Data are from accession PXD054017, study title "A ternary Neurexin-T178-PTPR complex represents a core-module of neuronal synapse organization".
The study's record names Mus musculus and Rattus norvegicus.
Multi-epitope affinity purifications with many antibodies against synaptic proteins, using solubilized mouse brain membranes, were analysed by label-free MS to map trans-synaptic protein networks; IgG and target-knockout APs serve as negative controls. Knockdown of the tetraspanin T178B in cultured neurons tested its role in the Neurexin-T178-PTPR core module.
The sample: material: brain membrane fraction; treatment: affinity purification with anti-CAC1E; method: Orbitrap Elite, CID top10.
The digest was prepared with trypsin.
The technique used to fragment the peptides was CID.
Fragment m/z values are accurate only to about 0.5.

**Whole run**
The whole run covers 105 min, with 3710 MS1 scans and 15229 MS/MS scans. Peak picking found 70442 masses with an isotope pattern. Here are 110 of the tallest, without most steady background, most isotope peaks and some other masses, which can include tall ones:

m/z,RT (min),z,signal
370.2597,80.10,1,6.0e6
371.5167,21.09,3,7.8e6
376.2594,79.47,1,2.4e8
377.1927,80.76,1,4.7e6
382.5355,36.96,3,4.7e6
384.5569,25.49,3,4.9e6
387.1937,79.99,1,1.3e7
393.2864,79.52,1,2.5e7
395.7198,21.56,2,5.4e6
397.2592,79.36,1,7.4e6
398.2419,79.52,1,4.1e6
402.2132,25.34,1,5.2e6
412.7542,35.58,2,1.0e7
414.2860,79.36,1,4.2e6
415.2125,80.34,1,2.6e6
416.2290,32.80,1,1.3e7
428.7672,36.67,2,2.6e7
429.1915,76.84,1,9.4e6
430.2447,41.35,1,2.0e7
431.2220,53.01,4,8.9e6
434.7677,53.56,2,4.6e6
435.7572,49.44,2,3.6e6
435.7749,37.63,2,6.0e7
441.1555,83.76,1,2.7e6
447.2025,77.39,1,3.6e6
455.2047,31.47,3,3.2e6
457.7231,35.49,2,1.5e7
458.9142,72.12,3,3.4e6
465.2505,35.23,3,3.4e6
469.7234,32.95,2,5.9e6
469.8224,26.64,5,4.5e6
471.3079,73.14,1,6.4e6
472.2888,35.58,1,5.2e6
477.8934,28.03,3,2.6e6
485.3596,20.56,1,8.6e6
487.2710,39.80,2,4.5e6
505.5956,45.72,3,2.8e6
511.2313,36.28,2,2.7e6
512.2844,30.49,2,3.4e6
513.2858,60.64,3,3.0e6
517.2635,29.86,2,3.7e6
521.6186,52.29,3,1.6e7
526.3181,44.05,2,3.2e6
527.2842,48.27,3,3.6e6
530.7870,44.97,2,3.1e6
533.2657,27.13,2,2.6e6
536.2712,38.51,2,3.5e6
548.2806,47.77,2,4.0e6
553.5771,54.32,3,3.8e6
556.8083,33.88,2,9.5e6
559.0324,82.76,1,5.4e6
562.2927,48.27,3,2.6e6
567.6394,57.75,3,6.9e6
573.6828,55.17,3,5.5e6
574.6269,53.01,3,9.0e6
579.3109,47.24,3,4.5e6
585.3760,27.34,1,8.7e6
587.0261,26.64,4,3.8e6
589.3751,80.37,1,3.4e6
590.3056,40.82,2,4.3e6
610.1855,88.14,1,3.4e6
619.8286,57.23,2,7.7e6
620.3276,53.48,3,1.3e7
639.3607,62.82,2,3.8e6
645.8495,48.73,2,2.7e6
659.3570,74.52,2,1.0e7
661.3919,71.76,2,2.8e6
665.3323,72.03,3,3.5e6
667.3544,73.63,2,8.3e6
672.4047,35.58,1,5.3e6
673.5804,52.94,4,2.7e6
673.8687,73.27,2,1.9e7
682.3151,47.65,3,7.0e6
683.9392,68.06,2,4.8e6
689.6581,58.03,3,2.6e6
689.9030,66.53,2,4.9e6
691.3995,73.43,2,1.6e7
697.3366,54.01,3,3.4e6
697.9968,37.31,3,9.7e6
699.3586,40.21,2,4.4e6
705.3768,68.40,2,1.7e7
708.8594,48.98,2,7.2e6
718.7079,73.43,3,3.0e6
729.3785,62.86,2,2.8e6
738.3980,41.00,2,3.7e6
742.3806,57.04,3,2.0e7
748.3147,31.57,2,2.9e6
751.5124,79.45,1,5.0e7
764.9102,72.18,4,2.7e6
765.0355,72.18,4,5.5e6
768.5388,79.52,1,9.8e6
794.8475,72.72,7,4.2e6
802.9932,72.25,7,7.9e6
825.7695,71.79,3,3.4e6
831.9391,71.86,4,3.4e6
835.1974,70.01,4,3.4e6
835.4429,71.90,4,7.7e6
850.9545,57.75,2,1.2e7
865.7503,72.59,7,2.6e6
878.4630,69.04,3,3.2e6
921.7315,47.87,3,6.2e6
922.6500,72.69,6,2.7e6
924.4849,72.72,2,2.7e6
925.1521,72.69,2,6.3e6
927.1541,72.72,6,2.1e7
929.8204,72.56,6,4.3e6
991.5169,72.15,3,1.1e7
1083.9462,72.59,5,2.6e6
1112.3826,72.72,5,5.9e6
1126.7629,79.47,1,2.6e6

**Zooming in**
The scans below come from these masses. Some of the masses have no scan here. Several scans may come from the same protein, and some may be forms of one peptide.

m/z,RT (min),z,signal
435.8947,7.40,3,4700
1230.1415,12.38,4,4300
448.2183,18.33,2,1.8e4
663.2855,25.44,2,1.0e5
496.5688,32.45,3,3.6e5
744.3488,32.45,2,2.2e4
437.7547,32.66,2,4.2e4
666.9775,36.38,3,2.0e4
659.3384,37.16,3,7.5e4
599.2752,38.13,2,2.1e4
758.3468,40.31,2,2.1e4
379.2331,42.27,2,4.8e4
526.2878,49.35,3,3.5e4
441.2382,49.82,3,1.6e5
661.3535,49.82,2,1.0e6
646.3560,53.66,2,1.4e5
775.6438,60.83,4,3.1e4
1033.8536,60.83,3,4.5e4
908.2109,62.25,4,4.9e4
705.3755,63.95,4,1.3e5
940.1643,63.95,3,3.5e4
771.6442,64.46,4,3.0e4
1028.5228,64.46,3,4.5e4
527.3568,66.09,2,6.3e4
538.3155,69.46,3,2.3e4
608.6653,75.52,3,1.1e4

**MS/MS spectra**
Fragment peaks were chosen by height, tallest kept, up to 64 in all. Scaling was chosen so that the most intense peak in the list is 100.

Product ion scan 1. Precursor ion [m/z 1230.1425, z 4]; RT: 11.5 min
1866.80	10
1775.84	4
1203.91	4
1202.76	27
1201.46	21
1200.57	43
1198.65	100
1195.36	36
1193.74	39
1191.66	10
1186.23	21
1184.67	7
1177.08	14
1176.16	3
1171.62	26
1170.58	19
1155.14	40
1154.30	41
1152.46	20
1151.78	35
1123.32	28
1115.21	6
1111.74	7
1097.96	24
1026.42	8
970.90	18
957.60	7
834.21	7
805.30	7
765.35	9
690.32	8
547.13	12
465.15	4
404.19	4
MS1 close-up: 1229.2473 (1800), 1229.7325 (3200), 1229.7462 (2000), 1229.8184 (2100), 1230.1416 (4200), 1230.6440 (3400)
Likeliest peptide: unassigned

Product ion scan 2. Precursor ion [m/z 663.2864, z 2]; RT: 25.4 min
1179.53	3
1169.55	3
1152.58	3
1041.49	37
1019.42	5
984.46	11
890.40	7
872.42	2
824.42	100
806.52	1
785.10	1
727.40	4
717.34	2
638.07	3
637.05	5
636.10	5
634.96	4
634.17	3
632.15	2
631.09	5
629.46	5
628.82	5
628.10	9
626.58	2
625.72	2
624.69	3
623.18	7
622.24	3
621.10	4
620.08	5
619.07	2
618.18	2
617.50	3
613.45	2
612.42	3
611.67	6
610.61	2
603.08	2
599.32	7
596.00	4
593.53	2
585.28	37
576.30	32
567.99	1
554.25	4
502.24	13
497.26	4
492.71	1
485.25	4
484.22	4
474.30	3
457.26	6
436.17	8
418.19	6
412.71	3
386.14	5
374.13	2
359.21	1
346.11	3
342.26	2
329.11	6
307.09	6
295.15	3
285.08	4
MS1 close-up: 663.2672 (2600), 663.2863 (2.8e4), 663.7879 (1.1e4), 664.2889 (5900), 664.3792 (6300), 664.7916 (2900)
Likeliest peptide: none found

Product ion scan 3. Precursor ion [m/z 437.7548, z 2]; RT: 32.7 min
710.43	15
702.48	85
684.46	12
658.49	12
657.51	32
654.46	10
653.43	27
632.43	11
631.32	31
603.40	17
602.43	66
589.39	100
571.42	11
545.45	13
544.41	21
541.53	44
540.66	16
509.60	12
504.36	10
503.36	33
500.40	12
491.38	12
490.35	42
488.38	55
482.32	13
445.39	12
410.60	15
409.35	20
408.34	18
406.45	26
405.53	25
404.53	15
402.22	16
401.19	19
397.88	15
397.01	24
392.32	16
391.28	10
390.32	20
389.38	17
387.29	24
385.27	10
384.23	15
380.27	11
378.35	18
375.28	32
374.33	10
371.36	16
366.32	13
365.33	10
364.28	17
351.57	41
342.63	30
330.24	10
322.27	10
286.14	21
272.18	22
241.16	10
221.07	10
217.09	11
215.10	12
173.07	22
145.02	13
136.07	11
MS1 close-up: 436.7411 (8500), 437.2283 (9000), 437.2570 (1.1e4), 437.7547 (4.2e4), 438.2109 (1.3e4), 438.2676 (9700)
Likeliest peptide: TALTIEAR
Reliability: 0.98
Next best: nothing close
Protein: Janus kinase and microtubule interacting protein 2 (Jakmip2, D3YXK0, Mus musculus)
Assigned peaks: 173.07 -> b2; 286.14 -> b3; 375.28 -> y3; 387.29 -> b4; 482.32 -> b5-H2O; 488.38 -> y4; 500.40 -> b5; 571.42 -> y5-H2O; 589.39 -> y5; 684.46 -> y6-H2O; 702.48 -> y6

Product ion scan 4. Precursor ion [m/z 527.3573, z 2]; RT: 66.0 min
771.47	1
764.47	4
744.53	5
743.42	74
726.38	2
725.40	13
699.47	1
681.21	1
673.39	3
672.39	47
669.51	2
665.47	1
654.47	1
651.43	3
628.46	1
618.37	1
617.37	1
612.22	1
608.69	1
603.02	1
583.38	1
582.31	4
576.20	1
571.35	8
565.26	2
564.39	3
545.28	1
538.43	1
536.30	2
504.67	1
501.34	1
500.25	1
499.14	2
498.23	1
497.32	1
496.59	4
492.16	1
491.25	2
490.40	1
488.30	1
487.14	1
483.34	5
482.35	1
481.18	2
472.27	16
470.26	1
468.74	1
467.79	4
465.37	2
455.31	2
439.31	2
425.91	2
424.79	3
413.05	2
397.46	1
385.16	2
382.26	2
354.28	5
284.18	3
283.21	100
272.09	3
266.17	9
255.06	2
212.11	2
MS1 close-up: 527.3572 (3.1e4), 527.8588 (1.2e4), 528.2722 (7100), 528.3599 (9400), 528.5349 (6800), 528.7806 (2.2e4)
Likeliest peptide: no confident match

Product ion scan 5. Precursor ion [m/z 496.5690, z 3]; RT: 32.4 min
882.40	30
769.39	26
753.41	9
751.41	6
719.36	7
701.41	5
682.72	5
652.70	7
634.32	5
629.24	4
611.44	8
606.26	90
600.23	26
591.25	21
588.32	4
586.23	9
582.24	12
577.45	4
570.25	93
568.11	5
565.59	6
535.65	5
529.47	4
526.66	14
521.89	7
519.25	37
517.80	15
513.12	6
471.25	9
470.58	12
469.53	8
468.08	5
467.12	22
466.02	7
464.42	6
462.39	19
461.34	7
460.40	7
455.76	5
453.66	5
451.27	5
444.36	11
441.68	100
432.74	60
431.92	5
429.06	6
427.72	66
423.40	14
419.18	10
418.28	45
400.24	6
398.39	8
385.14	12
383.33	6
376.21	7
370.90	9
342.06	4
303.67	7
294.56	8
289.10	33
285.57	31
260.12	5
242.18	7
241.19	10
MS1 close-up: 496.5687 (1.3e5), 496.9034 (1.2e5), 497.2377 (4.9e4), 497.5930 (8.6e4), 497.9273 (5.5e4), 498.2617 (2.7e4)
Likeliest peptide: SPSHSSWLSTEGGR
Reliability: 0.99
Next best: nothing close
Protein: Rab11 family-interacting protein 5 (Rab11fip5, Q8R361, Mus musculus)
Assigned peaks: 289.10 -> y3; 303.67 -> y6++; 385.14 -> b7++; 418.28 -> y4; 419.18 -> y4 M+1; 432.74 -> b8-H2O++; 441.68 -> b8++; 444.36 -> y8-H2O++; 519.25 -> y5; 526.66 -> b10-H2O++; 588.32 -> y6-H2O; 591.25 -> b11-H2O++; 606.26 -> y6; 719.36 -> y7; 769.39 -> b7; 882.40 -> b8

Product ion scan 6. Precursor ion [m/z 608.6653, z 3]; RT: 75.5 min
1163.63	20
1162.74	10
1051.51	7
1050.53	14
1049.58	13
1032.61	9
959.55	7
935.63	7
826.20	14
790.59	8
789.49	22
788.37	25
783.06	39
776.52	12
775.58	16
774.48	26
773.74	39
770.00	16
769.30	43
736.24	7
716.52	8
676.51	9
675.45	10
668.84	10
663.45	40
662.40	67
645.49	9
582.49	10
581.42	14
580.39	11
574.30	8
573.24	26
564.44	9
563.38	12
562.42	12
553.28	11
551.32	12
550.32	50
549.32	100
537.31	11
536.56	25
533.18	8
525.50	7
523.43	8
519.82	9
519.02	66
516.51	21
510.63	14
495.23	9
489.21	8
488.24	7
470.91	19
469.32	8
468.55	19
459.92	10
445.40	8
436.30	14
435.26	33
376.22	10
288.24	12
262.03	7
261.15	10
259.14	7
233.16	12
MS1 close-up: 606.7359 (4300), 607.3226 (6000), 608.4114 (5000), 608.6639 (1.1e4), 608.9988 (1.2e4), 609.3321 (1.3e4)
Likeliest peptide: FIDLEGLTC[+57.0215]LLNFLR
Reliability: 0.99
Next best: nothing close
Protein: Disheveled-associated activator of morphogenesis 2 (Daam2, Q80U19, Mus musculus)
Assigned peaks: 233.16 -> a2; 261.15 -> b2; 288.24 -> y2; 376.22 -> b3; 435.26 -> y3; 445.40 -> b8++; 468.55 -> y7++; 489.21 -> b4; 519.02 -> y8++; 525.50 -> b9++; 549.32 -> y4; 662.40 -> y5; 668.84 -> y11++; 675.45 -> b6; 769.30 -> b13++; 788.37 -> b7; 935.63 -> y7; 1049.58 -> b9

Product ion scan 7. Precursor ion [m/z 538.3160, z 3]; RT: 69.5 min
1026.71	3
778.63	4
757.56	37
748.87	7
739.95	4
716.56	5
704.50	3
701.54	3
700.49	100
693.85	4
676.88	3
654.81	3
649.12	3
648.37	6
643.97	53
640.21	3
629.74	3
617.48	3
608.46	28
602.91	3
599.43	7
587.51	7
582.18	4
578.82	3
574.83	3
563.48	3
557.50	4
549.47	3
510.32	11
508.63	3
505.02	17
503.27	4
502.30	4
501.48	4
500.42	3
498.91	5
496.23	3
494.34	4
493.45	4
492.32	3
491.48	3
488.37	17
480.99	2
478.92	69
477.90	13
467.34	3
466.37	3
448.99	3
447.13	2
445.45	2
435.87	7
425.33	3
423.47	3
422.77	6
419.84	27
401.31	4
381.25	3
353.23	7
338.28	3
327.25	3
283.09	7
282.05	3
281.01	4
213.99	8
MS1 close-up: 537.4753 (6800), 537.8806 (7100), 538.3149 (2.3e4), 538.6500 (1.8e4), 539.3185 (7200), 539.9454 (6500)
Likeliest peptide: VNLAELEKEVSILR
Reliability: 0.99
Next best: nothing close
Protein: Disheveled-associated activator of morphogenesis 2 (Daam2, Q80U19, Mus musculus)
Assigned peaks: 327.25 -> b3; 401.31 -> y3; 488.37 -> y4; 505.02 -> b9-H2O++; 510.32 -> b5-NH3; 587.51 -> y5; 608.46 -> y10++; 643.97 -> y11++; 700.49 -> y12++; 716.56 -> y6; 757.56 -> y13++; 1026.71 -> b9

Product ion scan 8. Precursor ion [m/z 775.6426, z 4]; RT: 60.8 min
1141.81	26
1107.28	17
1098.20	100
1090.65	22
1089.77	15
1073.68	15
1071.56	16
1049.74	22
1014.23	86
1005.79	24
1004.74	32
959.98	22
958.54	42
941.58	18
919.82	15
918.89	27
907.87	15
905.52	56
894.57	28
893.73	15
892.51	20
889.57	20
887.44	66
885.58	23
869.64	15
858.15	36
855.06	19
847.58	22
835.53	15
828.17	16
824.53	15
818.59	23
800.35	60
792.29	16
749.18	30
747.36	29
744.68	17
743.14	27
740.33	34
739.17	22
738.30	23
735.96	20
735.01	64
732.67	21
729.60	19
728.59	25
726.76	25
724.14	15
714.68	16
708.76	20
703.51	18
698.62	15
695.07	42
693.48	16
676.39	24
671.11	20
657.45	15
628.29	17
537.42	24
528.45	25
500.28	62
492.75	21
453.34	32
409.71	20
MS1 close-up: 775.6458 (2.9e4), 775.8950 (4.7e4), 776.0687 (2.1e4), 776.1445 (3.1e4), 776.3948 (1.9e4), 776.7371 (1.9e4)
Likeliest peptide: TM[+15.9949]ATAALAASPAPVSNLQGPYLASGDQPLDR
Reliability: 0.90
Next best: nothing close
Protein: Voltage-dependent L-type calcium channel subunit beta-1 (Cacnb1, Q8R3Z5, Mus musculus)
Assigned peaks: 500.28 -> y4; 628.29 -> y5; 676.39 -> b7; 695.07 -> y13++; 747.36 -> b8; 800.35 -> y7; 818.59 -> b9; 887.44 -> y8; 905.52 -> b10; 958.54 -> y9; 1014.23 -> y19++; 1049.74 -> y20++; 1071.56 -> y10; 1073.68 -> b12; 1098.20 -> y21++; 1107.28 -> b23++; 1141.81 -> y22++ or b24-H2O++

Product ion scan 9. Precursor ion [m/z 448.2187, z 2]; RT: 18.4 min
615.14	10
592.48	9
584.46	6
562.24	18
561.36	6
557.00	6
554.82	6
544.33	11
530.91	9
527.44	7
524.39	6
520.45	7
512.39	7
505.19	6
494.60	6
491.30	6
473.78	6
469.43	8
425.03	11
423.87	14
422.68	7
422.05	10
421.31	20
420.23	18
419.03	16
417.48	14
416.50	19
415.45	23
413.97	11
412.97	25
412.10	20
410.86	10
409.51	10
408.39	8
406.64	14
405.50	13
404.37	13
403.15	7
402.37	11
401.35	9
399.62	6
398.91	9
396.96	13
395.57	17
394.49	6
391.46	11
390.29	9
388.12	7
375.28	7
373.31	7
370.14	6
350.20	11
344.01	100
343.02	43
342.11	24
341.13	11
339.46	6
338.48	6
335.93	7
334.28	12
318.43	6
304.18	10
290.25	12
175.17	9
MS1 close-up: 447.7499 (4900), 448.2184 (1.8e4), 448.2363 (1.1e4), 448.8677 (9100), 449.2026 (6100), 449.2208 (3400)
Likeliest peptide: no peptide assigned

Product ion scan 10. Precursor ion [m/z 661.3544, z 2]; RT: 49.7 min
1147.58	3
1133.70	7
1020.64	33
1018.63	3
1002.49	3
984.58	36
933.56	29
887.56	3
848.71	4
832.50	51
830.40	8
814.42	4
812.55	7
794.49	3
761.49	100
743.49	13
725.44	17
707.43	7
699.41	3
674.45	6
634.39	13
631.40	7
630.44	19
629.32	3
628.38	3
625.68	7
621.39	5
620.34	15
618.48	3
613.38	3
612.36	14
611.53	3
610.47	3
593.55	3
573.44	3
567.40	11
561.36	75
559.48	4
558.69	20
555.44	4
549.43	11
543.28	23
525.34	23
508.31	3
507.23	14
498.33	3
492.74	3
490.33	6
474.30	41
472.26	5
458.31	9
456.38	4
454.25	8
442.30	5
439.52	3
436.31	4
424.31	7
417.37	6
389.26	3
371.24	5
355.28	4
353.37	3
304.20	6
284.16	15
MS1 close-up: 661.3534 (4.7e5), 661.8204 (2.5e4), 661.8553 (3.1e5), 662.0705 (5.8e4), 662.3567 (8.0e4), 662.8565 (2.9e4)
Likeliest peptide: TSLSTALSSGLER
Reliability: 0.95
Next best: nothing close
Protein: Rab11 family-interacting protein 5 (Rab11fip5, Q8R361, Mus musculus)
Assigned peaks: 284.16 -> b3-H2O; 304.20 -> y2; 371.24 -> b4-H2O; 389.26 -> b4; 417.37 -> y3; 456.38 -> y4-H2O; 458.31 -> y9-H2O++; 472.26 -> b5-H2O; 474.30 -> y4; 490.33 -> b5; 543.28 -> b6-H2O or y5-H2O; 561.36 -> y5 or b6; 567.40 -> y11++; 630.44 -> y6-H2O; 674.45 -> b7; 743.49 -> b8-H2O or y7-H2O; 761.49 -> y7; 814.42 -> y8-H2O; 830.40 -> b9-H2O; 832.50 -> y8; 887.56 -> b10-H2O; 933.56 -> y9; 1002.49 -> y10-H2O; 1018.63 -> b11; 1020.64 -> y10; 1133.70 -> y11; 1147.58 -> b12

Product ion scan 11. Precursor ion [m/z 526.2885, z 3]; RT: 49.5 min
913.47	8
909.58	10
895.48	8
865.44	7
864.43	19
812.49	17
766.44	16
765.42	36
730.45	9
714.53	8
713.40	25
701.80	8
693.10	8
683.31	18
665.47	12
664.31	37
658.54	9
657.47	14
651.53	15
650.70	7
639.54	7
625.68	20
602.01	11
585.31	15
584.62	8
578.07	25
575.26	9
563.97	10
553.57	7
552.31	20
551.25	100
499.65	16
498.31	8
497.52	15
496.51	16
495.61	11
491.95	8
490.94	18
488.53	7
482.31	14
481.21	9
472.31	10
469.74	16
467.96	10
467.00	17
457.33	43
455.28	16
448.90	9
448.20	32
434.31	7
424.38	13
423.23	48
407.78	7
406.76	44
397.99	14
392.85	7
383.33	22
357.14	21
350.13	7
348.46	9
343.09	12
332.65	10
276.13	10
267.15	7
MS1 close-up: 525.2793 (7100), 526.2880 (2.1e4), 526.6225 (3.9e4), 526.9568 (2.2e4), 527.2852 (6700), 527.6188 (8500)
Likeliest peptide: ERGEIQVTIQFTR
Reliability: 0.99
Next best: nothing close
Protein: Rab11 family-interacting protein 5 (Rab11fip5, Q8R361, Mus musculus)
Assigned peaks: 276.13 -> y2; 332.65 -> y5++; 343.09 -> b3; 357.14 -> b6++; 383.33 -> y6++; 406.76 -> b7++; 423.23 -> y3; 424.38 -> y3 M+1; 448.20 -> b8-H2O++; 457.33 -> b8++; 551.25 -> y4; 552.31 -> y4 M+1; 553.57 -> y9++; 578.07 -> b10++; 585.31 -> b5; 651.53 -> b11++; 664.31 -> y5; 665.47 -> y5 M+1; 701.80 -> b12++; 713.40 -> b6; 714.53 -> b6 M+1; 765.42 -> y6; 766.44 -> y6 M+1; 812.49 -> b7; 864.43 -> y7; 865.44 -> y7 M+1; 895.48 -> b8-H2O; 913.47 -> b8

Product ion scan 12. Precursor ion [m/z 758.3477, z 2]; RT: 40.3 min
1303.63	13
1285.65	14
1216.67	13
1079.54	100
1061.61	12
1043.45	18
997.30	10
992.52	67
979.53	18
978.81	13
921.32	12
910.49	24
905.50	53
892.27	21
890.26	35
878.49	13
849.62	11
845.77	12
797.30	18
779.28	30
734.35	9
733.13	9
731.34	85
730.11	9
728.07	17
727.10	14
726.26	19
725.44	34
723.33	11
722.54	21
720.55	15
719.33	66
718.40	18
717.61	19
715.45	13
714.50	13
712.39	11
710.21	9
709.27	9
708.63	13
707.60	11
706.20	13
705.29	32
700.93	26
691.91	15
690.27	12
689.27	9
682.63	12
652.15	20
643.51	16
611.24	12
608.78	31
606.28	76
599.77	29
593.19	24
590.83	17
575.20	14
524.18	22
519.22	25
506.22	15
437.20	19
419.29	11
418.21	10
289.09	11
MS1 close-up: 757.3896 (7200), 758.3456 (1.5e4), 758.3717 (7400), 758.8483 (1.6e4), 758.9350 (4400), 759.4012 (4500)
Relative to scan 5, this peptide measures about 28.00 Da heavier. Shared peaks include scan 5's y3, y4, y5, y6 and y7. Moved by the same mass: scan 5's b7 to 797.30, b8 to 910.49.
Likeliest peptide: [+27.9949]-SPSHSSWLSTEGGR
Reliability: 0.65
Next best: S[+27.9949]PSHSSWLSTEGGR 0.25
Protein: Rab11 family-interacting protein 5 (Rab11fip5, Q8R361, Mus musculus)
Assigned peaks (top candidate): 289.09 -> y3; 418.21 -> y4; 437.20 -> b4; 506.22 -> b5-H2O; 519.22 -> y5; 524.18 -> b5; 593.19 -> b6-H2O; 606.28 -> y6; 608.78 -> y11++; 611.24 -> b6; 700.93 -> y13++; 719.33 -> y7; 779.28 -> b7-H2O; 797.30 -> b7; 905.50 -> y8; 910.49 -> b8; 992.52 -> y9; 997.30 -> b9; 1079.54 -> y10; 1216.67 -> y11; 1285.65 -> y12-H2O; 1303.63 -> y12

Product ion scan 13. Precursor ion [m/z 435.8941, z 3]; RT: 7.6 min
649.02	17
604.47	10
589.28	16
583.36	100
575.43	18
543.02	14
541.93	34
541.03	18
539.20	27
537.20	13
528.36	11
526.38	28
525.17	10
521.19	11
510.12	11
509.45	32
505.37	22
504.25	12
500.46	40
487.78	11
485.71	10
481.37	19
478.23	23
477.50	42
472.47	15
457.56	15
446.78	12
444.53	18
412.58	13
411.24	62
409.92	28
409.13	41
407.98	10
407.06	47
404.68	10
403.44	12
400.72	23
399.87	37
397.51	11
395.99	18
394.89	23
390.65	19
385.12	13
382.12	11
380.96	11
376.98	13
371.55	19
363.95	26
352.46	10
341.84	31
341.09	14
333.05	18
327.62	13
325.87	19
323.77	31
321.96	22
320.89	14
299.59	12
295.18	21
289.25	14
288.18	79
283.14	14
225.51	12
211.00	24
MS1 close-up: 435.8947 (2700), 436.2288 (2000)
Likeliest peptide: not identified

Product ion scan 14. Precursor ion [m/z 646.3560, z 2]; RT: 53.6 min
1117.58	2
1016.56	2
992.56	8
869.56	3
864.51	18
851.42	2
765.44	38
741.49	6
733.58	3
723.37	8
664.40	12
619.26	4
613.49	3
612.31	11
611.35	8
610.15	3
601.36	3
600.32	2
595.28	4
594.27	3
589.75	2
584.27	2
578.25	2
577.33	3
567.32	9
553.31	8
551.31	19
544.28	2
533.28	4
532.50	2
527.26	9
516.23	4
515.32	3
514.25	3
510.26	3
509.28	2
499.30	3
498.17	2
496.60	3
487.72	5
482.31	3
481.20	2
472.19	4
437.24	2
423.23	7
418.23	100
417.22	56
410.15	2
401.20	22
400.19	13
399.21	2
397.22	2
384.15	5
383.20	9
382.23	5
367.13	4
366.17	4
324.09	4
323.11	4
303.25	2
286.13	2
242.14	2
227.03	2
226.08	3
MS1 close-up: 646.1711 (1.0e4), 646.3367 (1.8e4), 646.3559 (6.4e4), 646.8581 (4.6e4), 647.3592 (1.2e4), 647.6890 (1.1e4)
Relative to scan 11, the neutral mass is about 285.15 Da lighter. Recurring here: that scan's y3, y4, y5, y6, y6++, y7 and y9++. Shifted by that mass: that scan's b7 to 527.26 (b5 here).
Likeliest peptide: GEIQVTIQFTR
Reliability: 0.99
Next best: nothing close
Protein: Rab11 family-interacting protein 5 (Rab11fip5, Q8R361, Mus musculus)
Assigned peaks: 383.20 -> y6++; 400.19 -> a4; 410.15 -> b4-H2O; 423.23 -> y3; 499.30 -> a5; 509.28 -> b5-H2O; 510.26 -> b5-NH3; 527.26 -> b5; 533.28 -> y4-H2O; 551.31 -> y4; 553.31 -> y9++; 600.32 -> a6; 611.35 -> b6-NH3; 664.40 -> y5; 723.37 -> b7-H2O; 741.49 -> b7; 765.44 -> y6; 851.42 -> b8-H2O; 864.51 -> y7; 869.56 -> b8; 992.56 -> y8; 1016.56 -> b9; 1117.58 -> b10

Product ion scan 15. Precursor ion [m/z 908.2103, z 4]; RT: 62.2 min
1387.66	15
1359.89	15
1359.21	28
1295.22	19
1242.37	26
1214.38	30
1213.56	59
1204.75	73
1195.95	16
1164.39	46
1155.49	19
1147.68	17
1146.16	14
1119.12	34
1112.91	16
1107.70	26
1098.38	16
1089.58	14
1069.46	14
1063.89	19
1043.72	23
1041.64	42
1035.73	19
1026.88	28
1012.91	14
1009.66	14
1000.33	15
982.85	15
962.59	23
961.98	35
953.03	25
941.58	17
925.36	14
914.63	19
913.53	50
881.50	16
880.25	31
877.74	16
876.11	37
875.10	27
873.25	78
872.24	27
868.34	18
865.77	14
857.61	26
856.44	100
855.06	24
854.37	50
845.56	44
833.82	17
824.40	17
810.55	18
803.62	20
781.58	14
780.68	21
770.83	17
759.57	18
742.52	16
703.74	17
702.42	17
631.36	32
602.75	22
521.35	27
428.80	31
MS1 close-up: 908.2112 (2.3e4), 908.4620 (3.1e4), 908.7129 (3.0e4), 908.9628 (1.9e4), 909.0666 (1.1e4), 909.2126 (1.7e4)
Likeliest peptide: KSSLTQSNTSLGSDSTLSSTSGSLVYQGPGAELLTR
Reliability: 0.99
Next best: nothing close
Protein: Rab11 family-interacting protein 5 (Rab11fip5, Q8R361, Mus musculus)
Assigned peaks: 428.80 -> y8++; 521.35 -> y10++; 631.36 -> y5; 702.42 -> y6; 742.52 -> y7-NH3; 759.57 -> y7; 854.37 -> b17++; 856.44 -> y8; 857.61 -> y8 M+1; 875.10 -> y17++; 913.53 -> y9; 914.63 -> y9 M+1; 941.58 -> b19++; 961.98 -> y19++; 1035.73 -> b21++; 1041.64 -> y10; 1069.46 -> y21++; 1107.70 -> b23++; 1112.91 -> y22++; 1147.68 -> b11; 1164.39 -> b24++; 1204.75 -> y11 or b12; 1213.56 -> y24++ or b25++; 1242.37 -> y25++; 1295.22 -> b26++; 1359.21 -> b27++; 1387.66 -> b28++

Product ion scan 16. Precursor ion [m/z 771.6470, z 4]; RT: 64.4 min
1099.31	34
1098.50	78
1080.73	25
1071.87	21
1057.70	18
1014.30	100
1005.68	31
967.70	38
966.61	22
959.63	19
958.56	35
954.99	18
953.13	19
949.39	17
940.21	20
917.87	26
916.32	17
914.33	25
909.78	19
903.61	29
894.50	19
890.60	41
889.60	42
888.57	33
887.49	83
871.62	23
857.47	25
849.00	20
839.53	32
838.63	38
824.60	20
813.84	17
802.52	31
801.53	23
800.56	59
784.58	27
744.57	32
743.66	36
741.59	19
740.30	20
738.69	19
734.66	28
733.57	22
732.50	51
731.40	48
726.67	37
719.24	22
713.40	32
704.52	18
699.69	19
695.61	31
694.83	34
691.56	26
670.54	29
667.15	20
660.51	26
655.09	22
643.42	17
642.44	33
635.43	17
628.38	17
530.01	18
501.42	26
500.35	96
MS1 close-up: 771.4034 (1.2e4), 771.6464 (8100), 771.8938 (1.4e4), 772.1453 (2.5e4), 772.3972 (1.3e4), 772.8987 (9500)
Against scan 8, the neutral mass is about 15.98 Da lighter. Recurring here: that scan's y4, y5, y7, y8, y9 and y19++. Moved by the same mass: that scan's b7 to 660.51, b8 to 731.40, b9 to 802.52, b10 to 889.60, b12 to 1057.70.
Likeliest peptide: TMATAALAASPAPVSNLQGPYLASGDQPLDR
Reliability: 0.90
Next best: nothing close
Protein: Voltage-dependent L-type calcium channel subunit beta-1 (Cacnb1, Q8R3Z5, Mus musculus)
Assigned peaks: 500.35 -> y4; 501.42 -> y4 M+1; 628.38 -> y5; 642.44 -> b7-H2O; 643.42 -> b7-H2O M+1; 660.51 -> b7; 731.40 -> b8; 784.58 -> b17++ or b9-H2O; 800.56 -> y7; 801.53 -> y7 M+1; 802.52 -> b9; 887.49 -> y8; 888.57 -> y8 M+1; 889.60 -> b10; 916.32 -> y17++; 958.56 -> y9; 959.63 -> y9 M+1; 1014.30 -> y19++; 1057.70 -> b12

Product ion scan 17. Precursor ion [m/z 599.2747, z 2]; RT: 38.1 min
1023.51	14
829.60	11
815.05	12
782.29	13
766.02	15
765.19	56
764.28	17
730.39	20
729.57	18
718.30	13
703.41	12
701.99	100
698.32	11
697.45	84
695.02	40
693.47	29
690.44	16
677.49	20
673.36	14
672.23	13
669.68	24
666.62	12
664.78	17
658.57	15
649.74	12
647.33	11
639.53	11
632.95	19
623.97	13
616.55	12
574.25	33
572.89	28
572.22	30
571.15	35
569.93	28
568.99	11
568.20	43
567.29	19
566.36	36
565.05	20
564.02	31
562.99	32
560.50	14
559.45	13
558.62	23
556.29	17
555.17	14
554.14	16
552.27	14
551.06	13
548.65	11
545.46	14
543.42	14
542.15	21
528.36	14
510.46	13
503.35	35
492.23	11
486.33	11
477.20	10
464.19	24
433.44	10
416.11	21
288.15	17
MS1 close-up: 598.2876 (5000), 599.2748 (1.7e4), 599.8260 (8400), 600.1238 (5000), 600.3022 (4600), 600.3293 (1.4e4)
Likeliest peptide: [+27.9949]-TYSDEASQLR
Reliability: 0.75
Next best: TYS[+27.9949]DEASQLR 0.10
Protein: Rab11 family-interacting protein 5 (Rab11fip5, Q8R361, Mus musculus)
Assigned peaks (top candidate): 288.15 -> y2; 416.11 -> y3; 477.20 -> b4-H2O; 503.35 -> y4; 574.25 -> y5; 623.97 -> b5; 695.02 -> b6; 703.41 -> y6; 764.28 -> b7-H2O; 782.29 -> b7; 1023.51 -> b9

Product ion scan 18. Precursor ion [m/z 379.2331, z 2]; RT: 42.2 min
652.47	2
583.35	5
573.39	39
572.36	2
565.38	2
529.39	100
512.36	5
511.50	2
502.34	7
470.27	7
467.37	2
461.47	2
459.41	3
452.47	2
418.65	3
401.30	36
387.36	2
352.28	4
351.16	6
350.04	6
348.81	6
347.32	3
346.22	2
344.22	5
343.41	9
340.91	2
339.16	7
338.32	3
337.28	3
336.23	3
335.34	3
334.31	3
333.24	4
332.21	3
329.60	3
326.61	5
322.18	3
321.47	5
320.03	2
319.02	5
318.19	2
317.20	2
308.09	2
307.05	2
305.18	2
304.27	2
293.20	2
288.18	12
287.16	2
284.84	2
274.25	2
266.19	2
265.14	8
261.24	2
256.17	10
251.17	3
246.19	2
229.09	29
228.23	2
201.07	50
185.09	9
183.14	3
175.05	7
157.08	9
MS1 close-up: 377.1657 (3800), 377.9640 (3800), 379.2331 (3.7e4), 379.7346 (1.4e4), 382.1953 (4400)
Likeliest peptide: [+42.0106]-AAATLLR
Reliability: 0.75
Next best: nothing close
Protein: Elongation factor Tu, mitochondrial (Tufm, Q8BFR5, Mus musculus), if the peptide is right
Assigned peaks: 157.08 -> a2 or y1-H2O; 175.05 -> y1; 185.09 -> b2; 256.17 -> b3; 288.18 -> y2; 339.16 -> b4-H2O; 401.30 -> y3; 470.27 -> b5; 502.34 -> y4; 573.39 -> y5; 583.35 -> b6

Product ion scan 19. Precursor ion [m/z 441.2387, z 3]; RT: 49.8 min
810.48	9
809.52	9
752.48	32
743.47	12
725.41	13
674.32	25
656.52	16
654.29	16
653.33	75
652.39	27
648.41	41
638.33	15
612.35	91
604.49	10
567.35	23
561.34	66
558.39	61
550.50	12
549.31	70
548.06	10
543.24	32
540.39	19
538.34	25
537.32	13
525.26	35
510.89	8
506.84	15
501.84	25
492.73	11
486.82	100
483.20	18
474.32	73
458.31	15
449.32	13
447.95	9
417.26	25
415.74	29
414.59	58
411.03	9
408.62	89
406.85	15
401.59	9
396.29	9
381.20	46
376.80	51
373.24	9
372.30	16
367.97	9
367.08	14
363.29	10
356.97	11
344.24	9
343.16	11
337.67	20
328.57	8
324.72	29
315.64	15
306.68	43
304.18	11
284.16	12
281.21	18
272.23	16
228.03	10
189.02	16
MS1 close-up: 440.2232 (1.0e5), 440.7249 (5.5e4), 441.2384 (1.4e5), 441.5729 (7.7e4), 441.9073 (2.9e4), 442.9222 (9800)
Same neutral mass as scan 10, at another charge and at about the same time. The peaks in common include that scan's b7, y2, y3, y4 and y11++.
Likeliest peptide: TSLSTALSSGLER
Reliability: 0.99
Next best: nothing close
Protein: Rab11 family-interacting protein 5 (Rab11fip5, Q8R361, Mus musculus)
Assigned peaks: 281.21 -> b6++ or y5++; 284.16 -> b3-H2O; 304.18 -> y2; 324.72 -> y6++; 337.67 -> b7++; 381.20 -> y7++ or b8++; 417.26 -> y3; 474.32 -> y4; 510.89 -> y10++; 561.34 -> y5 or b6; 567.35 -> y11++; 648.41 -> y6; 674.32 -> b7; 743.47 -> b8-H2O or y7-H2O

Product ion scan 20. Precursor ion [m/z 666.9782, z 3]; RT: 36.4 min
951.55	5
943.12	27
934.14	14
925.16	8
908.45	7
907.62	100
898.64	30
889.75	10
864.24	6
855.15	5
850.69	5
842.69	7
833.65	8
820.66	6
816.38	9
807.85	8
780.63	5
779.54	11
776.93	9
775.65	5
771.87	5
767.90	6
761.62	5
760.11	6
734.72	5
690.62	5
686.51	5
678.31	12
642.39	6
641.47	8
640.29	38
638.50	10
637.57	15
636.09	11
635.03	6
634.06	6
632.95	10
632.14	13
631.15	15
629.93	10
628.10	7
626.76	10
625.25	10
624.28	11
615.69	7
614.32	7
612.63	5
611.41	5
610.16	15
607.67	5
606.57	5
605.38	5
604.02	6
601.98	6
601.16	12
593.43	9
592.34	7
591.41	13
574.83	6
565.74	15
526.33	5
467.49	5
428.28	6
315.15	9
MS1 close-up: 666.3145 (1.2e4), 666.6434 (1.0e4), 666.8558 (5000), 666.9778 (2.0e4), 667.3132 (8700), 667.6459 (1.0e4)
Likeliest peptide: IASSYHSEGDGDTSYLPAK at M+1
Reliability: 0.99
Next best: nothing close
Protein: Disks large homolog 5 (Dlg5, E9Q9R9, Mus musculus)
Assigned peaks: 315.15 -> y3; 428.28 -> y4; 591.41 -> y5; 610.16 -> b12++; 626.76 -> y12++; 678.31 -> y6; 776.93 -> b15-H2O++; 779.54 -> y7; 780.63 -> y7 M+1; 833.65 -> b16-H2O++; 898.64 -> y17-H2O++; 907.62 -> y17++; 943.12 -> y18++; 951.55 -> y9

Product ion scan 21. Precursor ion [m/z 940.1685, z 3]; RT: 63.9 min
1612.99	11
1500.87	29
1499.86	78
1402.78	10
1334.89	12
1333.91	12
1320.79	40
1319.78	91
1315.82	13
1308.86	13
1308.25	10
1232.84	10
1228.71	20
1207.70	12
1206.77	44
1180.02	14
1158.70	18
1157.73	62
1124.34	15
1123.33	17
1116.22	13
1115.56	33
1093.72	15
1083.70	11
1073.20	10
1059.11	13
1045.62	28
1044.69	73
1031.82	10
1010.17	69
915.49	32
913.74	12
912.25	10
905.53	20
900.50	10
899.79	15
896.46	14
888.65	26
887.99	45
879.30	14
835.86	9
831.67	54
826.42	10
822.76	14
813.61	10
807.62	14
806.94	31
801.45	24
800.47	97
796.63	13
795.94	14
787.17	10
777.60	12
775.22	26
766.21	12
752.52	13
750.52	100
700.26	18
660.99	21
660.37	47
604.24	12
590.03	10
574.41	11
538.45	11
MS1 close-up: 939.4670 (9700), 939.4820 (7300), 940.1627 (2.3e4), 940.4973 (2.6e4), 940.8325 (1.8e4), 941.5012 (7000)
Likeliest peptide: KKYDLESASAILPSSALEDPELGSLGK
Reliability: 0.99
Next best: nothing close
Protein: Rab11 family-interacting protein 5 (Rab11fip5, Q8R361, Mus musculus)
Assigned peaks: 574.41 -> y6; 604.24 -> b11++; 660.37 -> b12++; 750.52 -> y15++; 752.52 -> b14++; 777.60 -> b6; 787.17 -> b15-H2O++ or b22+++; 795.94 -> b15++; 800.47 -> y8; 801.45 -> y8 M+1; 806.94 -> y16++; 831.67 -> b16++; 887.99 -> b17++; 915.49 -> y9; 1010.17 -> b19++; 1044.69 -> y10; 1045.62 -> y10 M+1; 1093.72 -> b10; 1123.33 -> b21++; 1157.73 -> y11; 1158.70 -> y11 M+1; 1180.02 -> b22++; 1206.77 -> b11; 1207.70 -> b11 M+1; 1228.71 -> y12; 1308.25 -> b25++; 1315.82 -> y13; 1319.78 -> b12; 1320.79 -> b12 M+1; 1402.78 -> y14; 1499.86 -> y15; 1500.87 -> y15 M+1; 1612.99 -> y16

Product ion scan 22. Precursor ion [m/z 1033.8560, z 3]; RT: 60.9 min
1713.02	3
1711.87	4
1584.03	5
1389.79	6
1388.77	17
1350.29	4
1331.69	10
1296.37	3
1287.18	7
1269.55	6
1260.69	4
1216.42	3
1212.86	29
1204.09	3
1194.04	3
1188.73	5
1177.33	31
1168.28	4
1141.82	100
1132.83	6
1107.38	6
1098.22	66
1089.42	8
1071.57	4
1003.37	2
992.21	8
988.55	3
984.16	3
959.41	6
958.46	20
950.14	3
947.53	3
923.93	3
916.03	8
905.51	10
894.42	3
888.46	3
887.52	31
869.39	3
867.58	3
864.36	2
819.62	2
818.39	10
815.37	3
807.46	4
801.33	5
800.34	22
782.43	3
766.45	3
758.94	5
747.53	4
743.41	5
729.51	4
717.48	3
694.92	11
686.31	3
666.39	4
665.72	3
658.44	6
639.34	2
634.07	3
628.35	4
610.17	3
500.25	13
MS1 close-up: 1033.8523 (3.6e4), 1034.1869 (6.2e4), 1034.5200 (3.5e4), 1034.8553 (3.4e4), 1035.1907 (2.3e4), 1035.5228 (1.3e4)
Same neutral mass as scan 8, in a different charge state and at about the same time. Recurring here: that scan's b10, y4, y5, y7, y8, y9, y13++ and y21++.
Likeliest peptide: TM[+15.9949]ATAALAASPAPVSNLQGPYLASGDQPLDR
Reliability: 0.99
Next best: nothing close
Protein: Voltage-dependent L-type calcium channel subunit beta-1 (Cacnb1, Q8R3Z5, Mus musculus)
Assigned peaks: 500.25 -> y4; 628.35 -> y5; 666.39 -> y12++; 694.92 -> y13++; 743.41 -> y6; 747.53 -> b8; 758.94 -> y14++; 782.43 -> y7-H2O; 800.34 -> y7; 801.33 -> y7 M+1; 815.37 -> y15++; 818.39 -> b9; 869.39 -> y8-H2O; 887.52 -> y8; 888.46 -> y8 M+1; 905.51 -> b10; 916.03 -> y17++; 958.46 -> y9; 959.41 -> y9 M+1; 1098.22 -> y21++; 1141.82 -> y22++; 1177.33 -> y23++; 1212.86 -> y24++; 1331.69 -> y12; 1388.77 -> y13; 1389.79 -> y13 M+1; 1711.87 -> b18; 1713.02 -> b18 M+1

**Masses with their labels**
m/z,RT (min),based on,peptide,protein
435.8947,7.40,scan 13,not assigned,-
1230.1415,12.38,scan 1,not assigned,-
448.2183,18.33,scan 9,not assigned,-
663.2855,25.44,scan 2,not assigned,-
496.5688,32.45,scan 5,SPSHSSWLSTEGGR,Rab11fip5
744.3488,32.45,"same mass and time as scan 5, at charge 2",SPSHSSWLSTEGGR,Rab11fip5
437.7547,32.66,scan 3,TALTIEAR,Jakmip2
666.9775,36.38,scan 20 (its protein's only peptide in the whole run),IASSYHSEGDGDTSYLPAK at M+1,Dlg5 (rests on one peptide)
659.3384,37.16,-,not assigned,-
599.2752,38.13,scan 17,[+27.9949]-TYSDEASQLR (site uncertain),Rab11fip5
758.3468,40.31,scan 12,[+27.9949]-SPSHSSWLSTEGGR (site uncertain),Rab11fip5
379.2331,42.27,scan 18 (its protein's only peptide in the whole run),[+42.0106]-AAATLLR (uncertain),"Tufm, if the peptide is right (rests on one peptide)"
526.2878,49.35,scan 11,ERGEIQVTIQFTR,Rab11fip5
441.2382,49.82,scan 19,TSLSTALSSGLER,Rab11fip5
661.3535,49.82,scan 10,TSLSTALSSGLER,Rab11fip5
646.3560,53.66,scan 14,GEIQVTIQFTR,Rab11fip5
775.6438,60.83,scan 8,TM[+15.9949]ATAALAASPAPVSNLQGPYLASGDQPLDR,Cacnb1
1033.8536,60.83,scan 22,TM[+15.9949]ATAALAASPAPVSNLQGPYLASGDQPLDR,Cacnb1
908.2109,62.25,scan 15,KSSLTQSNTSLGSDSTLSSTSGSLVYQGPGAELLTR,Rab11fip5
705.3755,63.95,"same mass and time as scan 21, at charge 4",KKYDLESASAILPSSALEDPELGSLGK,Rab11fip5
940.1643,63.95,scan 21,KKYDLESASAILPSSALEDPELGSLGK,Rab11fip5
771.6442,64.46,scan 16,TMATAALAASPAPVSNLQGPYLASGDQPLDR,Cacnb1
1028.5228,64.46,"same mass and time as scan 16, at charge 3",TMATAALAASPAPVSNLQGPYLASGDQPLDR,Cacnb1
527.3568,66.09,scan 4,not assigned,-
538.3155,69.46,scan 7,VNLAELEKEVSILR,Daam2
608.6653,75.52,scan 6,FIDLEGLTC[+57.0215]LLNFLR,Daam2

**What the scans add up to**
- Scans 5, 10, 11, 12, 14, 15, 17, 19 and 21: 7 peptides of Rab11 family-interacting protein 5 (Rab11fip5, Q8R361, Mus musculus). These scans cover residues 158-170, 201-227, 242-291, 305-314 and 538-550 of its 645 residues.
- Scans 6 and 7: 2 peptides of Disheveled-associated activator of morphogenesis 2 (Daam2, Q80U19, Mus musculus). These scans cover residues 148-162 and 920-933 of its 1115 residues.